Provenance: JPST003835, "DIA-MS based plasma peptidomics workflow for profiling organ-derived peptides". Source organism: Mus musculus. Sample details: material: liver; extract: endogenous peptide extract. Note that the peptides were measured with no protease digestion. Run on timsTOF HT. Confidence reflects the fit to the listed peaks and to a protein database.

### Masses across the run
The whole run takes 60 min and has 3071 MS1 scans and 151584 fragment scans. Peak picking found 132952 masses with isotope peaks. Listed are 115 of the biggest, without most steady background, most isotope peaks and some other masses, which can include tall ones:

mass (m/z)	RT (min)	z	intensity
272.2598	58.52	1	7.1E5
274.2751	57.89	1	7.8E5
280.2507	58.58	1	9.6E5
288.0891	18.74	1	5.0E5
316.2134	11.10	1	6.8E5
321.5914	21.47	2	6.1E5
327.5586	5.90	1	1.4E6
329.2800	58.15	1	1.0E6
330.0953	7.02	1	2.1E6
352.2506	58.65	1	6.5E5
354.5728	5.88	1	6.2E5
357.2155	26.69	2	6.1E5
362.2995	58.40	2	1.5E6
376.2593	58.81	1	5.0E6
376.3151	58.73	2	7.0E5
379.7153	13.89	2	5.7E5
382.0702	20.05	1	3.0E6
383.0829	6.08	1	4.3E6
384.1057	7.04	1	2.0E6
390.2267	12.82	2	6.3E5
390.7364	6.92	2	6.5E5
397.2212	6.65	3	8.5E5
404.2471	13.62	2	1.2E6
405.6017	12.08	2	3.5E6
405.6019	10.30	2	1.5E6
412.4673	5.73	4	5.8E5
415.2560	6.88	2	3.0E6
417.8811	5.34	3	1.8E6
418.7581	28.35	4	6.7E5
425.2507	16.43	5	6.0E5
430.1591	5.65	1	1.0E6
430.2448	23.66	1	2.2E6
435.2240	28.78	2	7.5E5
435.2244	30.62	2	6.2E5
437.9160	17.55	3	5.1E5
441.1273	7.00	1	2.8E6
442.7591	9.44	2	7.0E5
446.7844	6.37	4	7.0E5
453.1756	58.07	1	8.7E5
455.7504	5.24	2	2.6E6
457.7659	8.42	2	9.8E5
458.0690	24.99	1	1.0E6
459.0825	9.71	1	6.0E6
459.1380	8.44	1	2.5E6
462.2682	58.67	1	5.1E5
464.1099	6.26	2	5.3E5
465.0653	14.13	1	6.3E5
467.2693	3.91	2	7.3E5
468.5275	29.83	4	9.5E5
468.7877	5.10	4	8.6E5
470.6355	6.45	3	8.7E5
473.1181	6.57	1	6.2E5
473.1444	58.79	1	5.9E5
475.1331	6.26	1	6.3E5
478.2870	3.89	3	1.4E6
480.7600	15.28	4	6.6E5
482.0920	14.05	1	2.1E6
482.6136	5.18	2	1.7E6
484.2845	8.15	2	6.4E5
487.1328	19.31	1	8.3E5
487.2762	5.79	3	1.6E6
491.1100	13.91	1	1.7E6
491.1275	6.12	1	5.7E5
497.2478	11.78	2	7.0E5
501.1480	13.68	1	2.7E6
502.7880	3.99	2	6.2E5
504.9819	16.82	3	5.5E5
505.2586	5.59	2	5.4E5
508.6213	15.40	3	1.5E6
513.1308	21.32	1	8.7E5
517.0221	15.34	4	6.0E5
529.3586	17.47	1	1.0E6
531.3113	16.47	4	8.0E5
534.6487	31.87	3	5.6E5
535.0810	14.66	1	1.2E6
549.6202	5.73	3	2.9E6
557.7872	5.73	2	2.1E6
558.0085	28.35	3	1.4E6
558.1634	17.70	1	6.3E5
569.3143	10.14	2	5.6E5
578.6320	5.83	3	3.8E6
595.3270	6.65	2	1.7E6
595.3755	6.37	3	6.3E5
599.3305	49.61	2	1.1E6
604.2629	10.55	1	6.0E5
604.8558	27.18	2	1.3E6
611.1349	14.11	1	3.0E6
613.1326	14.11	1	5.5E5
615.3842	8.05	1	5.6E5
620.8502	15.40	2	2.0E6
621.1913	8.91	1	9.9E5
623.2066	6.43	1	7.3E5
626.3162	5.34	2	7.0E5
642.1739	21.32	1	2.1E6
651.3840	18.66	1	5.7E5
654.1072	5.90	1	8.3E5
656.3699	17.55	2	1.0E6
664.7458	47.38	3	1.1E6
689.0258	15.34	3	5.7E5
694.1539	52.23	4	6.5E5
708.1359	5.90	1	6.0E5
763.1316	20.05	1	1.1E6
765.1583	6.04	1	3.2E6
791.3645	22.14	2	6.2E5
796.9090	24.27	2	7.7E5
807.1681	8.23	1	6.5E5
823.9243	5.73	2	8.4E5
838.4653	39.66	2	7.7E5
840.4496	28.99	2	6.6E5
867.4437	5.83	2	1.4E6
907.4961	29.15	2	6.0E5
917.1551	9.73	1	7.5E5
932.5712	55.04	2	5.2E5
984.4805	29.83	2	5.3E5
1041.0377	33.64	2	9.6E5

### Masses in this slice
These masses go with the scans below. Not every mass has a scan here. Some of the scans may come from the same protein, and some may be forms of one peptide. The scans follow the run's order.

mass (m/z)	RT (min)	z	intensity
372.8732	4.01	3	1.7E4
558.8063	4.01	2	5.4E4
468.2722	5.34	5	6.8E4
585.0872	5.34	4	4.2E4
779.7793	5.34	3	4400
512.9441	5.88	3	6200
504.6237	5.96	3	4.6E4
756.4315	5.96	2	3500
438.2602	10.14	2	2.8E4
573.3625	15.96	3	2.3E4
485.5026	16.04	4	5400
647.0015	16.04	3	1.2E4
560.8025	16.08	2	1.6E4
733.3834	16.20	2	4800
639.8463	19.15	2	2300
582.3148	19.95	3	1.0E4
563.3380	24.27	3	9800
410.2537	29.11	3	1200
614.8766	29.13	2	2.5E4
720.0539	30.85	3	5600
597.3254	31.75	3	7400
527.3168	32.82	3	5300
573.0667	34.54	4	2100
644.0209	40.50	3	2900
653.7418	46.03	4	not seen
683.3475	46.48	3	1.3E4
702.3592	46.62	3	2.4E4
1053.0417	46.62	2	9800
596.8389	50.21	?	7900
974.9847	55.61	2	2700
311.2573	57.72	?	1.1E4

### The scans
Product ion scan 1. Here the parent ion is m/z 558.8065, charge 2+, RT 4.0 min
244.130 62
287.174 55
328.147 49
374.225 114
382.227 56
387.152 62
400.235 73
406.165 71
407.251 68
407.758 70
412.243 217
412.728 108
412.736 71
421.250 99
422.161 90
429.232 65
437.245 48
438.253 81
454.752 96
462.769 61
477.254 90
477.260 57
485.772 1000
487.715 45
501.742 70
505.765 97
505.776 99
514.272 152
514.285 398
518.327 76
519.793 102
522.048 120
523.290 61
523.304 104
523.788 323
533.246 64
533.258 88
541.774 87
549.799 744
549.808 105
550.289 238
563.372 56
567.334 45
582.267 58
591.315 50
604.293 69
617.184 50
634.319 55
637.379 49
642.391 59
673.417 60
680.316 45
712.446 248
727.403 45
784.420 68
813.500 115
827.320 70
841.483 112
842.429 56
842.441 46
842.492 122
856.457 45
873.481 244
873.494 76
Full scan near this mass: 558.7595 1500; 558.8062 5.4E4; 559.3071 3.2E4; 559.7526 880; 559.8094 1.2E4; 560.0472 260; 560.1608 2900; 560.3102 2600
First choice: KDRIAKEEGA
Conf.: 0.99
Marked peaks: b2 244.13 | y4-H2O 387.15 | b3 400.24 | b7-H2O++ 412.24 | b7-NH3++ 412.74 | b7++ 421.25 | y8++ 437.25 | b8-NH3++ 477.25 | b8++ 485.77 | b9-NH3++ 505.77 | b9++ 514.29 | y5 533.26 | parent-H2O++ 549.80 | parent-NH3++ 550.29 | y6 604.29 | b6 712.45 | y8-NH3 856.46 | y8 873.48

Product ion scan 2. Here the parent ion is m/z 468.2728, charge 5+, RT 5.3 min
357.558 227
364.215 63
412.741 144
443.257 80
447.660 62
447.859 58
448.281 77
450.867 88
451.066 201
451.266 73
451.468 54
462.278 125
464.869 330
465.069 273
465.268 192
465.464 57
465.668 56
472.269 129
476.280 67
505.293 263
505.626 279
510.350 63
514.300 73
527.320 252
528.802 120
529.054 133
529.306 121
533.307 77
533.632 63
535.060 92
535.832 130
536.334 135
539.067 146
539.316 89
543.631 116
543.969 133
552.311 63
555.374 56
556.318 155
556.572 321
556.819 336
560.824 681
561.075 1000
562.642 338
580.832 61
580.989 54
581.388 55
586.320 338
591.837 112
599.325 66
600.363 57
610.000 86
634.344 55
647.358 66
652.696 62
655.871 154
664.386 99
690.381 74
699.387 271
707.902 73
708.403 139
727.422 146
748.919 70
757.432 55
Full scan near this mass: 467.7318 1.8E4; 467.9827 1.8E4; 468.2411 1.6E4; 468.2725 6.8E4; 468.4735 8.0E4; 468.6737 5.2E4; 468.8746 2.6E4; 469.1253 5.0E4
First choice: PKRKAAGDVSQEPKRRSARLS
Conf.: 0.99
Marked peaks: y9+++ 357.56 | b8++ 412.74 | y11+++ 443.26 | b9++ 462.28 | parent-NH3^5 464.87 | parent-NH3^5 iso1 465.07 | parent-NH3^5 iso2 465.27 | parent-NH3^5 iso3 465.46 | y12+++ 472.27 | y13+++ 505.29 | y13+++ iso1 505.63 | b4 510.35 | y9-NH3++ 527.32 | y5 533.31 | y9++ 535.83 | y9++ iso1 536.33 | y14+++ 543.63 | y14+++ iso1 543.97 | b11-H2O++ 560.82 | y15+++ 562.64 | b5 581.39 | y16+++ 586.32 | y10-NH3++ 591.84 | y10++ 600.36 | y17+++ 610.00 | b12++ 634.34 | y18+++ 652.70 | y11-NH3++ 655.87 | y11++ 664.39 | y12-NH3++ 699.39 | y12++ 707.90 | y13-NH3++ 748.92 | y13++ 757.43

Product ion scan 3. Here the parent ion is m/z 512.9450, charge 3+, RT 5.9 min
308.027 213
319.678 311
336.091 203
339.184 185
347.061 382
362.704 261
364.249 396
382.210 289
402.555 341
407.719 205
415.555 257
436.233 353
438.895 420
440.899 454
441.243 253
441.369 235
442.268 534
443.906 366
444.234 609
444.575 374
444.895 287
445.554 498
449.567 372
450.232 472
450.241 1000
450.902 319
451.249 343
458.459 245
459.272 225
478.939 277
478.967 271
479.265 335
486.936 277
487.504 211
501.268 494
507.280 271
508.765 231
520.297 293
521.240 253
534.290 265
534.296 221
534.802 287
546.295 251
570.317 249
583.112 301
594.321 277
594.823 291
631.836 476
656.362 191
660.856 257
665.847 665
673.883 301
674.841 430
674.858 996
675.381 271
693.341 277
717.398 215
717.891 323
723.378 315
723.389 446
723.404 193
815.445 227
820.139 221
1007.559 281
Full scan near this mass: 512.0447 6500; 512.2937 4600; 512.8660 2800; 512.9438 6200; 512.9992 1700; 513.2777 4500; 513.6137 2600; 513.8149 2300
First choice: SHRKFSAPRHGSLG
Conf.: 0.90
Marked peaks: b5-H2O++ 319.68 | b7++ 407.72 | b9++ 534.30 | b9++ iso1 534.80 | b5 656.36 | b12-H2O++ 665.85 | b12++ 674.86 | y7 723.39

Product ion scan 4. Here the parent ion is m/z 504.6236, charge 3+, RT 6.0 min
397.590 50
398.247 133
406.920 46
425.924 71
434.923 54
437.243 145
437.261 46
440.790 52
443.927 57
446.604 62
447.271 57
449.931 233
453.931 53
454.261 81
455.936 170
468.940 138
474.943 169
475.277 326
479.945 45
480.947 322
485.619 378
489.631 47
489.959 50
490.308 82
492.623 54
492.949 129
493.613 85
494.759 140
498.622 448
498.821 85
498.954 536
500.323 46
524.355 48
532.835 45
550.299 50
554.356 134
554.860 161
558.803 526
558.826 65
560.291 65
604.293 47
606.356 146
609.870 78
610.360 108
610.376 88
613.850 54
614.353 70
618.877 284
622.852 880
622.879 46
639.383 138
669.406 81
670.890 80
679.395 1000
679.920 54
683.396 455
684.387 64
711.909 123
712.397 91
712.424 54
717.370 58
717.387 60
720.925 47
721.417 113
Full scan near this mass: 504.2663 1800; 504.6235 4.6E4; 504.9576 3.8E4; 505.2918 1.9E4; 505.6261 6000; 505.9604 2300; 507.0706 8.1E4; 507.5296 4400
Against scan 1, this peptide measures about 395.25 Da heavier. Shared peaks include scan 1's y6 and y8++. Moved by the same mass, divided by the ion's charge: that scan's b2 to 639.38 (b6 here), b7++ to 618.88 (b11++ here), b8++ to 683.40 (b12++ here), b9++ to 711.91 (b13++ here).
First choice: GPLKKDRIAKEEGA
Conf.: 0.99
Marked peaks: b7++ 398.25 | y8++ 437.24 | y13+++ 485.62 | b9++ 490.31 | y9++ 494.76 | parent-H2O+++ 498.62 | parent-NH3+++ 498.95 | b5 524.36 | y10-NH3++ 550.30 | b10++ 554.36 | b10++ iso1 554.86 | y10++ 558.80 | y6 604.29 | b11-H2O++ 609.87 | b11-NH3++ 610.36 | b11-H2O++ iso1 610.38 | y11-H2O++ 613.85 | y11-H2O++ iso1 614.35 | b11++ 618.88 | y11++ 622.85 | b6 639.38 | y12-NH3++ 670.89 | y12++ 679.40 | b12++ 683.40 | b13++ 711.91 | y7 717.37

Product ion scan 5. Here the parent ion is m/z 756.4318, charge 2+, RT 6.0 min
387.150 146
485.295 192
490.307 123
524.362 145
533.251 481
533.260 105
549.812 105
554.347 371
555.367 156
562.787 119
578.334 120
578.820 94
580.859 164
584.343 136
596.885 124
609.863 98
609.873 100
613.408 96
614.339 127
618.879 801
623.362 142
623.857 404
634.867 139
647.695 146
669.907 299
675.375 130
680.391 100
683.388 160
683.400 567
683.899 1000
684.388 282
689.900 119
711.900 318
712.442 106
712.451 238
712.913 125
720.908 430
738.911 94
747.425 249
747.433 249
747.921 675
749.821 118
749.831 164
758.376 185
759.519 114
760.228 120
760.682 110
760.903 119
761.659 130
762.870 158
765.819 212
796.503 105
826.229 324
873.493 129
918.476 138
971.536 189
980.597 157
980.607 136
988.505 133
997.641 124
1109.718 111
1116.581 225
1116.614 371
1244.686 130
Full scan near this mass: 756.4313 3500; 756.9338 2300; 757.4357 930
Same neutral mass as scan 4, in a different charge state and at about the same time. The peaks in common include scan 4's b5, b9++, b10++, b11++, b12++ and b13++.
First choice: GPLKKDRIAKEEGA
Conf.: 0.99
Marked peaks: y4-H2O 387.15 | b9++ 490.31 | b5 524.36 | y5 533.26 | y10-H2O++ 549.81 | b10++ 554.35 | b11-H2O++ 609.87 | y11-NH3++ 614.34 | b11++ 618.88 | b12++ 683.40 | b13++ 711.90 | parent-H2O++ 747.43 | parent-NH3++ 747.92 | y8 873.49 | y9 988.51 | y10 1116.61 | y11 1244.69

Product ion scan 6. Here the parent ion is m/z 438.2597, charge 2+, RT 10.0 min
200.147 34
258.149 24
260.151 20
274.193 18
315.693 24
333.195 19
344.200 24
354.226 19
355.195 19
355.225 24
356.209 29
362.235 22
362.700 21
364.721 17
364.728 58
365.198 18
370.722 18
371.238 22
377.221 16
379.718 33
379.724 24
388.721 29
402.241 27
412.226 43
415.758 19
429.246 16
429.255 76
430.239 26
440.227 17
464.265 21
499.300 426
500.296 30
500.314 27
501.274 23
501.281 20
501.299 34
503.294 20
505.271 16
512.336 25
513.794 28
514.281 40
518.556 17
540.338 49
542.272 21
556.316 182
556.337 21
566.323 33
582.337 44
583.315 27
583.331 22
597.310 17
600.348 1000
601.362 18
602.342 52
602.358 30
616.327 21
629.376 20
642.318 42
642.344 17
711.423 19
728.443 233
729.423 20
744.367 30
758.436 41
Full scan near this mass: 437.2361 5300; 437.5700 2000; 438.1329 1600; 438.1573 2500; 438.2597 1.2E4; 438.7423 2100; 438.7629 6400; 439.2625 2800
First choice: FKTPRGAV
Conf.: 0.99
Marked peaks: b5++ 315.69 | b6++ 344.20 | y7-NH3++ 356.21 | y7++ 364.72 | b3 377.22 | b7++ 379.72 | y4 402.24 | parent-H2O++ 429.26 | y5 499.30 | y6-H2O 582.34 | y6-NH3 583.32 | y6 600.35 | y7-NH3 711.42 | y7 728.44 | b7 758.44

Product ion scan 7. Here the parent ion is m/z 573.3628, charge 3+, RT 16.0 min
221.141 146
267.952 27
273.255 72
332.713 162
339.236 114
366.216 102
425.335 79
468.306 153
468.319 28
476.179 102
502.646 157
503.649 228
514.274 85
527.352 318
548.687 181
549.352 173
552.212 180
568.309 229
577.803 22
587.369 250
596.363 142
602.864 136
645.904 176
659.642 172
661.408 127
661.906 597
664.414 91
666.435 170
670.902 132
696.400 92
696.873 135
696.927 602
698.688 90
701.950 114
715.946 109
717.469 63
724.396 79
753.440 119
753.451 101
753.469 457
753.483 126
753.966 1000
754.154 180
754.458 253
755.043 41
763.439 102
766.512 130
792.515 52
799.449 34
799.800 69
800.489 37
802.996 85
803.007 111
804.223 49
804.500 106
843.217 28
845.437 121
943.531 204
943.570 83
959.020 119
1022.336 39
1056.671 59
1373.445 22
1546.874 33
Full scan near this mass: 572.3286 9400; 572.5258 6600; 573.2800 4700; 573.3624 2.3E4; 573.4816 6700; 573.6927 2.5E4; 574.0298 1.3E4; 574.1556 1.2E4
First choice: IVIAAKTTQKHPKLLG
Conf.: 0.99
Marked peaks: y6++ 332.71 | b5 468.32 | y14+++ 502.65 | y5 527.35 | b11-H2O++ 587.37 | b11++ 596.36 | y12++ 661.41 | y6 664.41 | y13++ 696.93 | y14++ 753.47 | y7 792.52 | y15++ 803.00

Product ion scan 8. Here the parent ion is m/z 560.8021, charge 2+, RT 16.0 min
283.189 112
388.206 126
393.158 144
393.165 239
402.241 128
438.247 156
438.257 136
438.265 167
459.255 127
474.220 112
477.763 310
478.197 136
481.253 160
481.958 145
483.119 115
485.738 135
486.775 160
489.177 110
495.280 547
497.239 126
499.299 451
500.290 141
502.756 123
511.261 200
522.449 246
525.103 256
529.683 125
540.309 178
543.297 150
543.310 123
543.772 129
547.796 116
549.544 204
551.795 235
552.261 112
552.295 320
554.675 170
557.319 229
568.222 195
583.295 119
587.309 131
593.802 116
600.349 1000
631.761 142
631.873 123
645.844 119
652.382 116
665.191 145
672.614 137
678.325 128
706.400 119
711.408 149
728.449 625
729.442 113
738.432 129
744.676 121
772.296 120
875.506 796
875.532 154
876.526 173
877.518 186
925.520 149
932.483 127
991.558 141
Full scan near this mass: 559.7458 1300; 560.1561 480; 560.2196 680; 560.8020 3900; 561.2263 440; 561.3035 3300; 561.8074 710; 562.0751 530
Against scan 6, the neutral mass is about 245.08 Da heavier. Recurring here: that scan's y4, y5, y6 and y7.
First choice: MNFKTPRGAV
Conf.: 0.99
Marked peaks: b3 393.16 | y4 402.24 | y8++ 438.26 | y9-NH3++ 486.78 | y9++ 495.28 | y5 499.30 | parent-H2O++ 551.80 | parent-NH3++ 552.30 | y6 600.35 | y7-NH3 711.41 | y7 728.45 | y8 875.51 | b8 932.48

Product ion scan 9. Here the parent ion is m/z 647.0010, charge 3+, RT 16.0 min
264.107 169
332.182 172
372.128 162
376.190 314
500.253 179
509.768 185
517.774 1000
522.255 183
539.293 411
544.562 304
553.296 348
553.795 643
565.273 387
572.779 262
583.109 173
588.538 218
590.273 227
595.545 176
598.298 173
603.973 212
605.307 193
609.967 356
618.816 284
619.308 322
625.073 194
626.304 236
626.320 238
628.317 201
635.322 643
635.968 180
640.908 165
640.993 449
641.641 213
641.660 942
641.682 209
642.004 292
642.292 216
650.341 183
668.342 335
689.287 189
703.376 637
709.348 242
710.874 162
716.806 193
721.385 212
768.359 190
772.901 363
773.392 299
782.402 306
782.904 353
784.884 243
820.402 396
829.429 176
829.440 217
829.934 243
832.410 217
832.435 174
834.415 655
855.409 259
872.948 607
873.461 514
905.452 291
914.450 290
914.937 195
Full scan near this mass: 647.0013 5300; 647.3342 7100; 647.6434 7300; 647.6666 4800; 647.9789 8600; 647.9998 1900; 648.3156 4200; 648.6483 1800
First choice: GHSLKSSLSHAMVIDSRN
Conf.: 0.99
Marked peaks: b3-H2O 264.11 | y3 376.19 | b10++ 517.77 | b11++ 553.30 | y10++ 565.27 | b12++ 618.82 | parent-H2O+++ 640.99 | b13++ 668.34 | y6 703.38 | y14++ 772.90 | b15-H2O++ 773.39 | b15++ 782.40 | b15++ iso1 782.90 | y15++ 829.44 | y15++ iso1 829.93 | y7 834.42 | y16++ 872.95 | y8 905.45

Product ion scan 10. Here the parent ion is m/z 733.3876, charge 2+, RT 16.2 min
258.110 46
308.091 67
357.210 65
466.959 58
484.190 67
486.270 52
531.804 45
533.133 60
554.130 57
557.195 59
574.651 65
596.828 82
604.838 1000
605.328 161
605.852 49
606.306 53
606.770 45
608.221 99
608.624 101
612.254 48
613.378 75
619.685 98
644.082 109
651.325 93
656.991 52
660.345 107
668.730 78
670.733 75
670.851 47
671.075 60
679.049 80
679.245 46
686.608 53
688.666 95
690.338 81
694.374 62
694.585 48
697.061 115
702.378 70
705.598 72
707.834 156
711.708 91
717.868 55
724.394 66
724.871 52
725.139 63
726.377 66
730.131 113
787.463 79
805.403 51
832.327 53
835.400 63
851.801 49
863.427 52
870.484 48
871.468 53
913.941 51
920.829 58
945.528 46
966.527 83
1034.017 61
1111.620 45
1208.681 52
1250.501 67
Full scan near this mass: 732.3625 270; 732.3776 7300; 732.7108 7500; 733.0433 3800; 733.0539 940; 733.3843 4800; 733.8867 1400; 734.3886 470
First choice: EQPQLQEKPQLQ
Conf.: 0.90
Marked peaks: b2 258.11 | y10++ 604.84 | y5 613.38 | b11++ 660.35 | parent-H2O++ 724.39 | parent-NH3++ 724.87 | b7-H2O 835.40 | y7 870.48 | y8-NH3 966.53 | y9 1111.62 | y10 1208.68

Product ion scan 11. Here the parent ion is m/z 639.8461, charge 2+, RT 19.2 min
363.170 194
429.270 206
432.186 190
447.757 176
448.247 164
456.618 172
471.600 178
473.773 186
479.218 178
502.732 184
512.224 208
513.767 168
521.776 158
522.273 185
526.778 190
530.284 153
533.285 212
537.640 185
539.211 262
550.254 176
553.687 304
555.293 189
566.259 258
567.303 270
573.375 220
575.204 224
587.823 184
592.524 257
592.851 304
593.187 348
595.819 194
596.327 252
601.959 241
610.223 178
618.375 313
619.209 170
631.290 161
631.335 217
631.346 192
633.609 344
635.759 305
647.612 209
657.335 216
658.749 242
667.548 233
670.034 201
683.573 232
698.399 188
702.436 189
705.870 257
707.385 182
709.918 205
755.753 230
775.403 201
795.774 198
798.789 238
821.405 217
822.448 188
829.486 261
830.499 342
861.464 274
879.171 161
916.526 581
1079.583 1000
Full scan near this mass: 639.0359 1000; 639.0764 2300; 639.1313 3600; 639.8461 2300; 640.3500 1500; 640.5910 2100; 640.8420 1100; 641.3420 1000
First choice: AQYSGAQVRVLS
Conf.: 0.90
Marked peaks: b3 363.17 | b4-H2O 432.19 | b10-H2O++ 521.78 | b10-NH3++ 522.27 | y5 573.38 | y11-NH3++ 595.82 | parent-NH3++ 631.34 | y8 829.49 | y9 916.53 | y10 1079.58

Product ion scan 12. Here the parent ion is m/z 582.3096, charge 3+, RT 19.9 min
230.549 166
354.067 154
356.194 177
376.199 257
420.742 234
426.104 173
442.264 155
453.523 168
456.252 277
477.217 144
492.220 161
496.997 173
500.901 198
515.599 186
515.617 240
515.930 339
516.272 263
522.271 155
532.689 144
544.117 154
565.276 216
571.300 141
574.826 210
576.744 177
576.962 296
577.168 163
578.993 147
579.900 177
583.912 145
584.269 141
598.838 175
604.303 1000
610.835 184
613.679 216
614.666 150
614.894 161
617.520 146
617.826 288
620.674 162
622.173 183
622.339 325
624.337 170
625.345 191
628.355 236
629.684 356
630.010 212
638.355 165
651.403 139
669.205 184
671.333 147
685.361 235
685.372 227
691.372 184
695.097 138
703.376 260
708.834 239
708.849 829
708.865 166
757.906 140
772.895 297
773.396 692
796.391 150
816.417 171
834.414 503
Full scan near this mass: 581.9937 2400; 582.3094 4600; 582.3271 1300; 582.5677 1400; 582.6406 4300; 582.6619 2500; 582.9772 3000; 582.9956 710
Against scan 9, the neutral mass is about 194.07 Da lighter. Recurring here: scan 9's y3, y6, y7, y10++ and y14++. Moved by the same mass, divided by the ion's charge: that scan's b11++ to 456.25 (b9++ here), b13++ to 571.30 (b11++ here), b15++ to 685.36 (b13++ here).
First choice: SLKSSLSHAMVIDSRN
Conf.: 0.90
Marked peaks: y3 376.20 | b9++ 456.25 | y14+++ 515.60 | y14+++ iso1 515.93 | y10++ 565.28 | b11++ 571.30 | y5 604.30 | b13++ 685.36 | y6 703.38 | y13++ 708.85 | y14++ 772.90 | y7 834.41

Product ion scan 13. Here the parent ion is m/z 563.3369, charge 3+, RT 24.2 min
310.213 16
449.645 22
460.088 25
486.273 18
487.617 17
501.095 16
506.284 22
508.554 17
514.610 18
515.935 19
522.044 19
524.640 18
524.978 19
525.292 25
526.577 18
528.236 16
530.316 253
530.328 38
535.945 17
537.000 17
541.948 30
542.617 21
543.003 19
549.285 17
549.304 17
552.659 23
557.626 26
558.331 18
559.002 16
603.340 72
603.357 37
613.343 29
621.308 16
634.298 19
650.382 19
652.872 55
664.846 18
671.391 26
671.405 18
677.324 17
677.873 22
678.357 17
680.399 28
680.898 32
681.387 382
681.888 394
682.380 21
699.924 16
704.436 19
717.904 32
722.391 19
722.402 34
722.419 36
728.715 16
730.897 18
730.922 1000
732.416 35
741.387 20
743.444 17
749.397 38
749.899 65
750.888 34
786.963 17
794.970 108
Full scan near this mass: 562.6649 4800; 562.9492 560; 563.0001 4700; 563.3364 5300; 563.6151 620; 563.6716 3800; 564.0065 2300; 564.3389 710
First choice: no peptide assigned

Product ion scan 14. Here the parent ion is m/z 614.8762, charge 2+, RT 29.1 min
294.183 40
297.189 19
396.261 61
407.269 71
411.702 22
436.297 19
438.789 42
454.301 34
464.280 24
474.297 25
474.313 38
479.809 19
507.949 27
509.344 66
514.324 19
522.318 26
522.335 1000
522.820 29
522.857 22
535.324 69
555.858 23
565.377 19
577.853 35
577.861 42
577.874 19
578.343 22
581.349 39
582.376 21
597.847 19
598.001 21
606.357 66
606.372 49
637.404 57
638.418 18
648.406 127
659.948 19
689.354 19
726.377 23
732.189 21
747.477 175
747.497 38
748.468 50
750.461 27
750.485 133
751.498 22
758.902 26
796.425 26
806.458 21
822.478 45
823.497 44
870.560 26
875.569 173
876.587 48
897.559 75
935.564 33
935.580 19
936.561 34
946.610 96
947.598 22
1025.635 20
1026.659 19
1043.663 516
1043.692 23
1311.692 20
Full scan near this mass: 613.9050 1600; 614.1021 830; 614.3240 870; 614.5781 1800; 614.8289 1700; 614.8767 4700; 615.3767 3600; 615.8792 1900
First choice: GQPAKVLQLFK
Conf.: 0.99
Marked peaks: y2 294.18 | int. PAKV 396.26 | y3 407.27 | int. VLQL 454.30 | int. PAKVL 509.34 | y9++ 522.34 | y4 535.32 | y10-NH3++ 577.85 | b6 581.35 | parent-NH3++ 606.36 | int. PAKVLQ 637.40 | y5 648.41 | y6 747.48 | b8 822.48 | y7 875.57 | b9 935.56 | b9 iso1 936.56 | y8 946.61 | y9 1043.66

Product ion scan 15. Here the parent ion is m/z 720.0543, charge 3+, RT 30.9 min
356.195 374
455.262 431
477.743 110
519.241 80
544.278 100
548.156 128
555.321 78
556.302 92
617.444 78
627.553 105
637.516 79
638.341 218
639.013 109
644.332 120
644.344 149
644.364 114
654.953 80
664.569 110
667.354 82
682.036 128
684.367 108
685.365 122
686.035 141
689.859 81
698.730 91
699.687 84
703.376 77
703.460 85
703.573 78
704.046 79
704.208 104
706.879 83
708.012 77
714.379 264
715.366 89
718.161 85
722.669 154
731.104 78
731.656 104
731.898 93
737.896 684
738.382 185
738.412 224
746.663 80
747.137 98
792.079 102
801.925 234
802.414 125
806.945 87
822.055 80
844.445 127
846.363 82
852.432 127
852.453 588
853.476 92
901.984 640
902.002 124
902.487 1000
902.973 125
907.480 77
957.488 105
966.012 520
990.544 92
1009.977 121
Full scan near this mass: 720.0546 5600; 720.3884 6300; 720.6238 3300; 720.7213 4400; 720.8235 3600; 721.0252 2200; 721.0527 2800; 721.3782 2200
First choice: NLQVTQPTVGMNFKTPRGAV
Conf.: 0.90
Marked peaks: b3 356.20 | b4 455.26 | y18+++ 644.34 | y19+++ 682.04 | b6 684.37 | parent-NH3+++ 714.38 | y14++ 737.90 | y15++ 801.93 | y16++ 852.45 | y17++ 901.98 | y17++ iso1 902.49 | y18++ 966.01

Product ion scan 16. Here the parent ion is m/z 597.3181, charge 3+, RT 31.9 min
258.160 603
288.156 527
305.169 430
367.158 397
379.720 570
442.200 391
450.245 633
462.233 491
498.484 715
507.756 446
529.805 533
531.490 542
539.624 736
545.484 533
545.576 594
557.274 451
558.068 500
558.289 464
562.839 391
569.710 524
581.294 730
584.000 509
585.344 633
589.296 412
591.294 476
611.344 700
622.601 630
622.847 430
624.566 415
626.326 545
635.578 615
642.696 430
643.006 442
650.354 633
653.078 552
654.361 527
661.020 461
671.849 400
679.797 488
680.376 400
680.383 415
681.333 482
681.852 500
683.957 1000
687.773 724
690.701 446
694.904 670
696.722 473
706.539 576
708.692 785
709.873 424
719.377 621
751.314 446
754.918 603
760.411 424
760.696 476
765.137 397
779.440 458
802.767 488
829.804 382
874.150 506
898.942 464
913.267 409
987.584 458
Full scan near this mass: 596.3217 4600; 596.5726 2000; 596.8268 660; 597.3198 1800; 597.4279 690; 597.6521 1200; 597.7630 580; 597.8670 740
First choice: none found

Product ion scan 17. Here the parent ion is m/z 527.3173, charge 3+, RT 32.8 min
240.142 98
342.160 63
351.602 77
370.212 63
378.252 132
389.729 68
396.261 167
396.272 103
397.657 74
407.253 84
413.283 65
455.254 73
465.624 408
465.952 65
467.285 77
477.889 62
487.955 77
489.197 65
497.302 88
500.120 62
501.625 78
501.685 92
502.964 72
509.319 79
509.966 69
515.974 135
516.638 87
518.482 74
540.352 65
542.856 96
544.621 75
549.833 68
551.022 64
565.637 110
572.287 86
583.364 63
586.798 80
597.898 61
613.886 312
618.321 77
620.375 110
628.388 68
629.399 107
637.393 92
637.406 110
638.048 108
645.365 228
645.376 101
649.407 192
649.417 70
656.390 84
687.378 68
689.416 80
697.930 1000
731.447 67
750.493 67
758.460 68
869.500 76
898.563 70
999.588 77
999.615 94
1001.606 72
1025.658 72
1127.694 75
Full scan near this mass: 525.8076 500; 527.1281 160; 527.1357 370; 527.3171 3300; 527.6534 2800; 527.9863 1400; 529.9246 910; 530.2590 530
Relative to scan 14, this peptide measures about 351.19 Da heavier. Shifted by that mass, divided by the ion's charge: that scan's y2 to 645.38 (y5 here), y3 to 758.46 (y6 here), y5 to 999.59 (y8 here), y9++ to 697.93 (y12++ here).
First choice: GQPAKVLQLFKTLH
Conf.: 0.99
Marked peaks: y3 370.21 | int. PAKV 396.26 | y12+++ 465.62 | y9++ 549.83 | y10++ 613.89 | int. PAKVLQ 637.41 | y5 645.38 | y11++ 649.41 | b12++ 656.39 | y12-NH3++ 689.42 | y12++ 697.93 | y6 758.46 | y7-NH3 869.50 | y8 999.59

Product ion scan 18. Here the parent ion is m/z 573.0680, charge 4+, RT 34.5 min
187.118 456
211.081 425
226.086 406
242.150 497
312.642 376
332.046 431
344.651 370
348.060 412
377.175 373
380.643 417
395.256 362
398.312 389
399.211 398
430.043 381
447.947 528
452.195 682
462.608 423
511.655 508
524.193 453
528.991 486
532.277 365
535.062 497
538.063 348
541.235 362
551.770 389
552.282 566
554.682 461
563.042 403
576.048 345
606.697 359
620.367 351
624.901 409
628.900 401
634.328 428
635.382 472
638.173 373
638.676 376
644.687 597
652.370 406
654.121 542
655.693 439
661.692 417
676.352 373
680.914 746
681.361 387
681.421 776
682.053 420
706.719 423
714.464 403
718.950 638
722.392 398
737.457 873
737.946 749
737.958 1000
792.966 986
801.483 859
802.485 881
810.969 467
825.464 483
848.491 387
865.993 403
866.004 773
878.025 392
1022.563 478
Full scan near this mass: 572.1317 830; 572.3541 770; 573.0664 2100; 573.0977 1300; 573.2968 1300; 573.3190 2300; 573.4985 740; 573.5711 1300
First choice: ASSGGQAEQLDALVKKDKVVVF
Conf.: 0.60
Marked peaks: b7-H2O 541.24 | y12++ 680.91 | y12++ iso1 681.42 | y19+++ 682.05 | y13++ 737.46 | y13++ iso1 737.96 | y14-NH3++ 792.97 | y14++ 801.48 | y15++ 866.00 | y19++ 1022.56

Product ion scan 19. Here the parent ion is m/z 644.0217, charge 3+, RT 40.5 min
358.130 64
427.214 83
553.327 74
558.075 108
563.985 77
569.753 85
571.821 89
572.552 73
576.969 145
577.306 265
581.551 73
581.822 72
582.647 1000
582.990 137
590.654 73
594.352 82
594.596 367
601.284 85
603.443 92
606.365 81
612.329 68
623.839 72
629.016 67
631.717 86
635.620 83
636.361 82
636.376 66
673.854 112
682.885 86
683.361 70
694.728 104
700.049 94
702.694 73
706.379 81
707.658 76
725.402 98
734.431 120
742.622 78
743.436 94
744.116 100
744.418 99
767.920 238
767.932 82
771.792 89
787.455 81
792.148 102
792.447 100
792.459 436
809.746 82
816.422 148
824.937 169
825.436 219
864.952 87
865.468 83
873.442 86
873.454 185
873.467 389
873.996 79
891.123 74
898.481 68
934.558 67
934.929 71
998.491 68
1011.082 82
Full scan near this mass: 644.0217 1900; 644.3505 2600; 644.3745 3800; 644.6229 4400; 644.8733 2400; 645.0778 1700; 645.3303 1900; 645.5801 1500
First choice: ALPNGLDVTFEVTELRR
Conf.: 0.60
Marked peaks: y15+++ 582.65 | y11-H2O++ 673.85 | y13++ 767.92 | y14-NH3++ 816.42 | y14++ 824.94 | y14++ iso1 825.44 | y15-NH3++ 864.95 | y15++ 873.47

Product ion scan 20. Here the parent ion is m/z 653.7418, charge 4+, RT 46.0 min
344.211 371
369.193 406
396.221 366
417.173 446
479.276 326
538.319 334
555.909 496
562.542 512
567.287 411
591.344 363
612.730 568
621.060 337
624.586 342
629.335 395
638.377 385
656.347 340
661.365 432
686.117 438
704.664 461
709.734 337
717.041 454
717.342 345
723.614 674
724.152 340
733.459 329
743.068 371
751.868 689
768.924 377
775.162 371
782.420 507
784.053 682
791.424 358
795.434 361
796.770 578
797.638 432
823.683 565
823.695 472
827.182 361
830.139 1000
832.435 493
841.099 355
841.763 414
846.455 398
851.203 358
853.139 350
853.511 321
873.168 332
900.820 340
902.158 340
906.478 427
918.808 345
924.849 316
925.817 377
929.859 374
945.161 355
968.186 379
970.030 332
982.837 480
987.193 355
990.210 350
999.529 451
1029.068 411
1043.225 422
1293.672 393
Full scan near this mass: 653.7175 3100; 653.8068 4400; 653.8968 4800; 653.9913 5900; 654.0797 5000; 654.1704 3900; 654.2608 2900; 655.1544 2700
First choice: no confident match

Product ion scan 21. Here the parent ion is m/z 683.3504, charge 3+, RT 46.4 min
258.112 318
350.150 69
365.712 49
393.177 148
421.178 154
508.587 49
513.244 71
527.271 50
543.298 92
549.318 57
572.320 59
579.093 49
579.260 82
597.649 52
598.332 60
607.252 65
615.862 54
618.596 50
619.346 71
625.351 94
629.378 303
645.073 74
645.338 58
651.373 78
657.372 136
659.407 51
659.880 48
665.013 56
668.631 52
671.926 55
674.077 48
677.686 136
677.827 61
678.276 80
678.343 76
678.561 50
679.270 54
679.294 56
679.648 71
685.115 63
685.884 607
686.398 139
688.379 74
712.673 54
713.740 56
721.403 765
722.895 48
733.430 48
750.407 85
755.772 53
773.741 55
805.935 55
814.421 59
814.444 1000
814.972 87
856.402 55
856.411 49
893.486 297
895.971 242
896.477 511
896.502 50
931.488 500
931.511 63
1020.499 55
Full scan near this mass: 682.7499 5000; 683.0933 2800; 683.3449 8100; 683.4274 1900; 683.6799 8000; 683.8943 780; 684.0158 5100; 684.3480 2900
First choice: GEAYWAGGLHLYTPLPFR
Conf.: 0.99
Marked peaks: b3 258.11 | int. YW 350.15 | y6++ 365.71 | a4 393.18 | b4 421.18 | y9++ 572.32 | a5 579.26 | y15+++ 597.65 | b5 607.25 | y5 629.38 | y11++ 657.37 | parent-NH3+++ 677.69 | y12++ 685.88 | y13++ 721.40 | y14-NH3++ 805.94 | y14++ 814.44 | y7 893.49 | y15++ 895.97 | y15++ iso1 896.48 | y16++ 931.49

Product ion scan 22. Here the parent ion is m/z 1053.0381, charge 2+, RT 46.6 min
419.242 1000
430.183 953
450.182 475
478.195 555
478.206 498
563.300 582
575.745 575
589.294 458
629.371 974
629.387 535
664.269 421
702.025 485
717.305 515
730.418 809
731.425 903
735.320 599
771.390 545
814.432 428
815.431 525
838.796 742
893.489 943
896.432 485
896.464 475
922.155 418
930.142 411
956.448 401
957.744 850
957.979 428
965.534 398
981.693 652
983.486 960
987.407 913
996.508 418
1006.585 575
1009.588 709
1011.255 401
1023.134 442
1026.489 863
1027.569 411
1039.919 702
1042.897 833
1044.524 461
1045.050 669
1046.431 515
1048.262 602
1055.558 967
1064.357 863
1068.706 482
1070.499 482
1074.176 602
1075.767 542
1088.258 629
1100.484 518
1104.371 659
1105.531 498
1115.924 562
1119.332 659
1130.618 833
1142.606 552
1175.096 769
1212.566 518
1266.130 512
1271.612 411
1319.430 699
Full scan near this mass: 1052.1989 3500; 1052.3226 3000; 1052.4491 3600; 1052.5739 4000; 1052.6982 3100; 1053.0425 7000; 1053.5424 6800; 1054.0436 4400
Compared with scan 21, this peptide measures about 57.03 Da heavier. The peaks in common include scan 21's y5, y7 and y14++. Shifted by that mass: scan 21's b5 to 664.27 (b6 here).
First choice: GGEAYWAGGLHLYTPLPFR
Conf.: 0.90
Marked peaks: y3 419.24 | b5 478.20 | y5 629.37 | b6 664.27 | b7-H2O 717.31 | y6 730.42 | b7 735.32 | y14++ 814.43 | y7 893.49 | y8 1006.59 | parent-NH3++ 1044.52 | b12 1212.57

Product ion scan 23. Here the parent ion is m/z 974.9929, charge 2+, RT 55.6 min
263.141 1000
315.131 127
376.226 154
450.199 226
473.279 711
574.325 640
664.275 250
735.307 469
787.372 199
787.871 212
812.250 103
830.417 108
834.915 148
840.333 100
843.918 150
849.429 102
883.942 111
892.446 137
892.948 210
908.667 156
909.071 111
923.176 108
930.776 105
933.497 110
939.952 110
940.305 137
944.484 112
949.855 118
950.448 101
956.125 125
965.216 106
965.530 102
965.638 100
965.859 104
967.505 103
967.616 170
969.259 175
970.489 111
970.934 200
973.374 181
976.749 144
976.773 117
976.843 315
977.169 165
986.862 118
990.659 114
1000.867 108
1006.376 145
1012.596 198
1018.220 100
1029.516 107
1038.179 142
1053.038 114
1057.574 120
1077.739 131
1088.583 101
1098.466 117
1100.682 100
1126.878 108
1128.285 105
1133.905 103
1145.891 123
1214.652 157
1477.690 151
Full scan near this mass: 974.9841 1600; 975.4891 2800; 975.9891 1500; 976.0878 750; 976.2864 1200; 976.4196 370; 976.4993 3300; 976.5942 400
Relative to scan 22, this peptide measures about 156.09 Da lighter. Shared peaks include that scan's b6 and b7. Shifted by that mass: that scan's y5 to 473.28 (y4 here), y6 to 574.33 (y5 here).
First choice: GGEAYWAGGLHLYTPLPF
Conf.: 0.90
Marked peaks: y2 263.14 | b4 315.13 | y3 376.23 | y4 473.28 | y5 574.33 | b6 664.28 | b7 735.31 | b15++ 787.37 | b15++ iso1 787.87 | b16-H2O++ 834.92 | b16++ 843.92 | b17++ 892.45 | b17++ iso1 892.95 | y11 1214.65

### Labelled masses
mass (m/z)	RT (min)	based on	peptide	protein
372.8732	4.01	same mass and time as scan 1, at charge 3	KDRIAKEEGA	Rpl3
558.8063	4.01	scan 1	KDRIAKEEGA	Rpl3
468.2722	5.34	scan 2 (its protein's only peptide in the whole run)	PKRKAAGDVSQEPKRRSARLS	Hmgn5 (rests on one peptide)
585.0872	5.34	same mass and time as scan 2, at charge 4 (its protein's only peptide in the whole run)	PKRKAAGDVSQEPKRRSARLS	Hmgn5 (rests on one peptide)
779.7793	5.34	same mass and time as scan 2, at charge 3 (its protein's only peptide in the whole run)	PKRKAAGDVSQEPKRRSARLS	Hmgn5 (rests on one peptide)
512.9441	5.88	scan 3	SHRKFSAPRHGSLG	Rpl3
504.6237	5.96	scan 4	GPLKKDRIAKEEGA	Rpl3
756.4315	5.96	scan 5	GPLKKDRIAKEEGA	Rpl3
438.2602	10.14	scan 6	FKTPRGAV	Rps17
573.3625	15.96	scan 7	IVIAAKTTQKHPKLLG	Hsdl2
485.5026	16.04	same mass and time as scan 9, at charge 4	GHSLKSSLSHAMVIDSRN	Samm50
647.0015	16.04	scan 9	GHSLKSSLSHAMVIDSRN	Samm50
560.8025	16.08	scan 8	MNFKTPRGAV	Rps17
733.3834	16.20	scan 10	EQPQLQEKPQLQ	Hsdl2
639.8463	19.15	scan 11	AQYSGAQVRVLS	Eef1g
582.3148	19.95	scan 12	SLKSSLSHAMVIDSRN	Samm50
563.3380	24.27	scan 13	unlabelled	-
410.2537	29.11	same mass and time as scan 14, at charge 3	GQPAKVLQLFK	Lyrm7
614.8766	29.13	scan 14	GQPAKVLQLFK	Lyrm7
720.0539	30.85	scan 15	NLQVTQPTVGMNFKTPRGAV	Rps17
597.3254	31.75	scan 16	unlabelled	-
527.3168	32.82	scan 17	GQPAKVLQLFKTLH	Lyrm7
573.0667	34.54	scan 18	ASSGGQAEQLDALVKKDKVVVF (uncertain)	Glrx5, if the peptide is right
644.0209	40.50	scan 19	ALPNGLDVTFEVTELRR (uncertain)	Samm50, if the peptide is right
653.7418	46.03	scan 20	unlabelled	-
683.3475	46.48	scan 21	GEAYWAGGLHLYTPLPFR	Samm50
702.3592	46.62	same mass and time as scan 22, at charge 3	GGEAYWAGGLHLYTPLPFR	Samm50
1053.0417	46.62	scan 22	GGEAYWAGGLHLYTPLPFR	Samm50
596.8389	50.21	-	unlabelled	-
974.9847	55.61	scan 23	GGEAYWAGGLHLYTPLPF	Samm50
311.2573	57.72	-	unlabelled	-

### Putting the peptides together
- Scans 1, 3, 4 and 5: 3 peptides of Large ribosomal subunit protein uL3 (Rpl3, P27659). These scans cover residues 2-15 and 390-403 of its 403 residues.
- Scans 6, 8 and 15: 3 peptides of Small ribosomal subunit protein eS17 (Rps17, P63276). These scans cover residues 116-135 of its 135 residues.
- Scans 7 and 10: 2 peptides of Hydroxysteroid dehydrogenase-like protein 2 (Hsdl2, Q2TPA8). These scans cover residues 37-52 and 315-326 of its 490 residues.
- Scans 9, 12, 21, 22 and 23: 5 peptides of Sorting and assembly machinery component 50 homolog (Samm50, Q8BGH2). These scans cover residues 251-268 and 363-381 of its 469 residues. Scan 19 may belong here too.
- Scans 14 and 17: 2 peptides of Complex III assembly factor LYRM7 (Lyrm7, Q9DA03). These scans cover residues 2-15 of its 104 residues.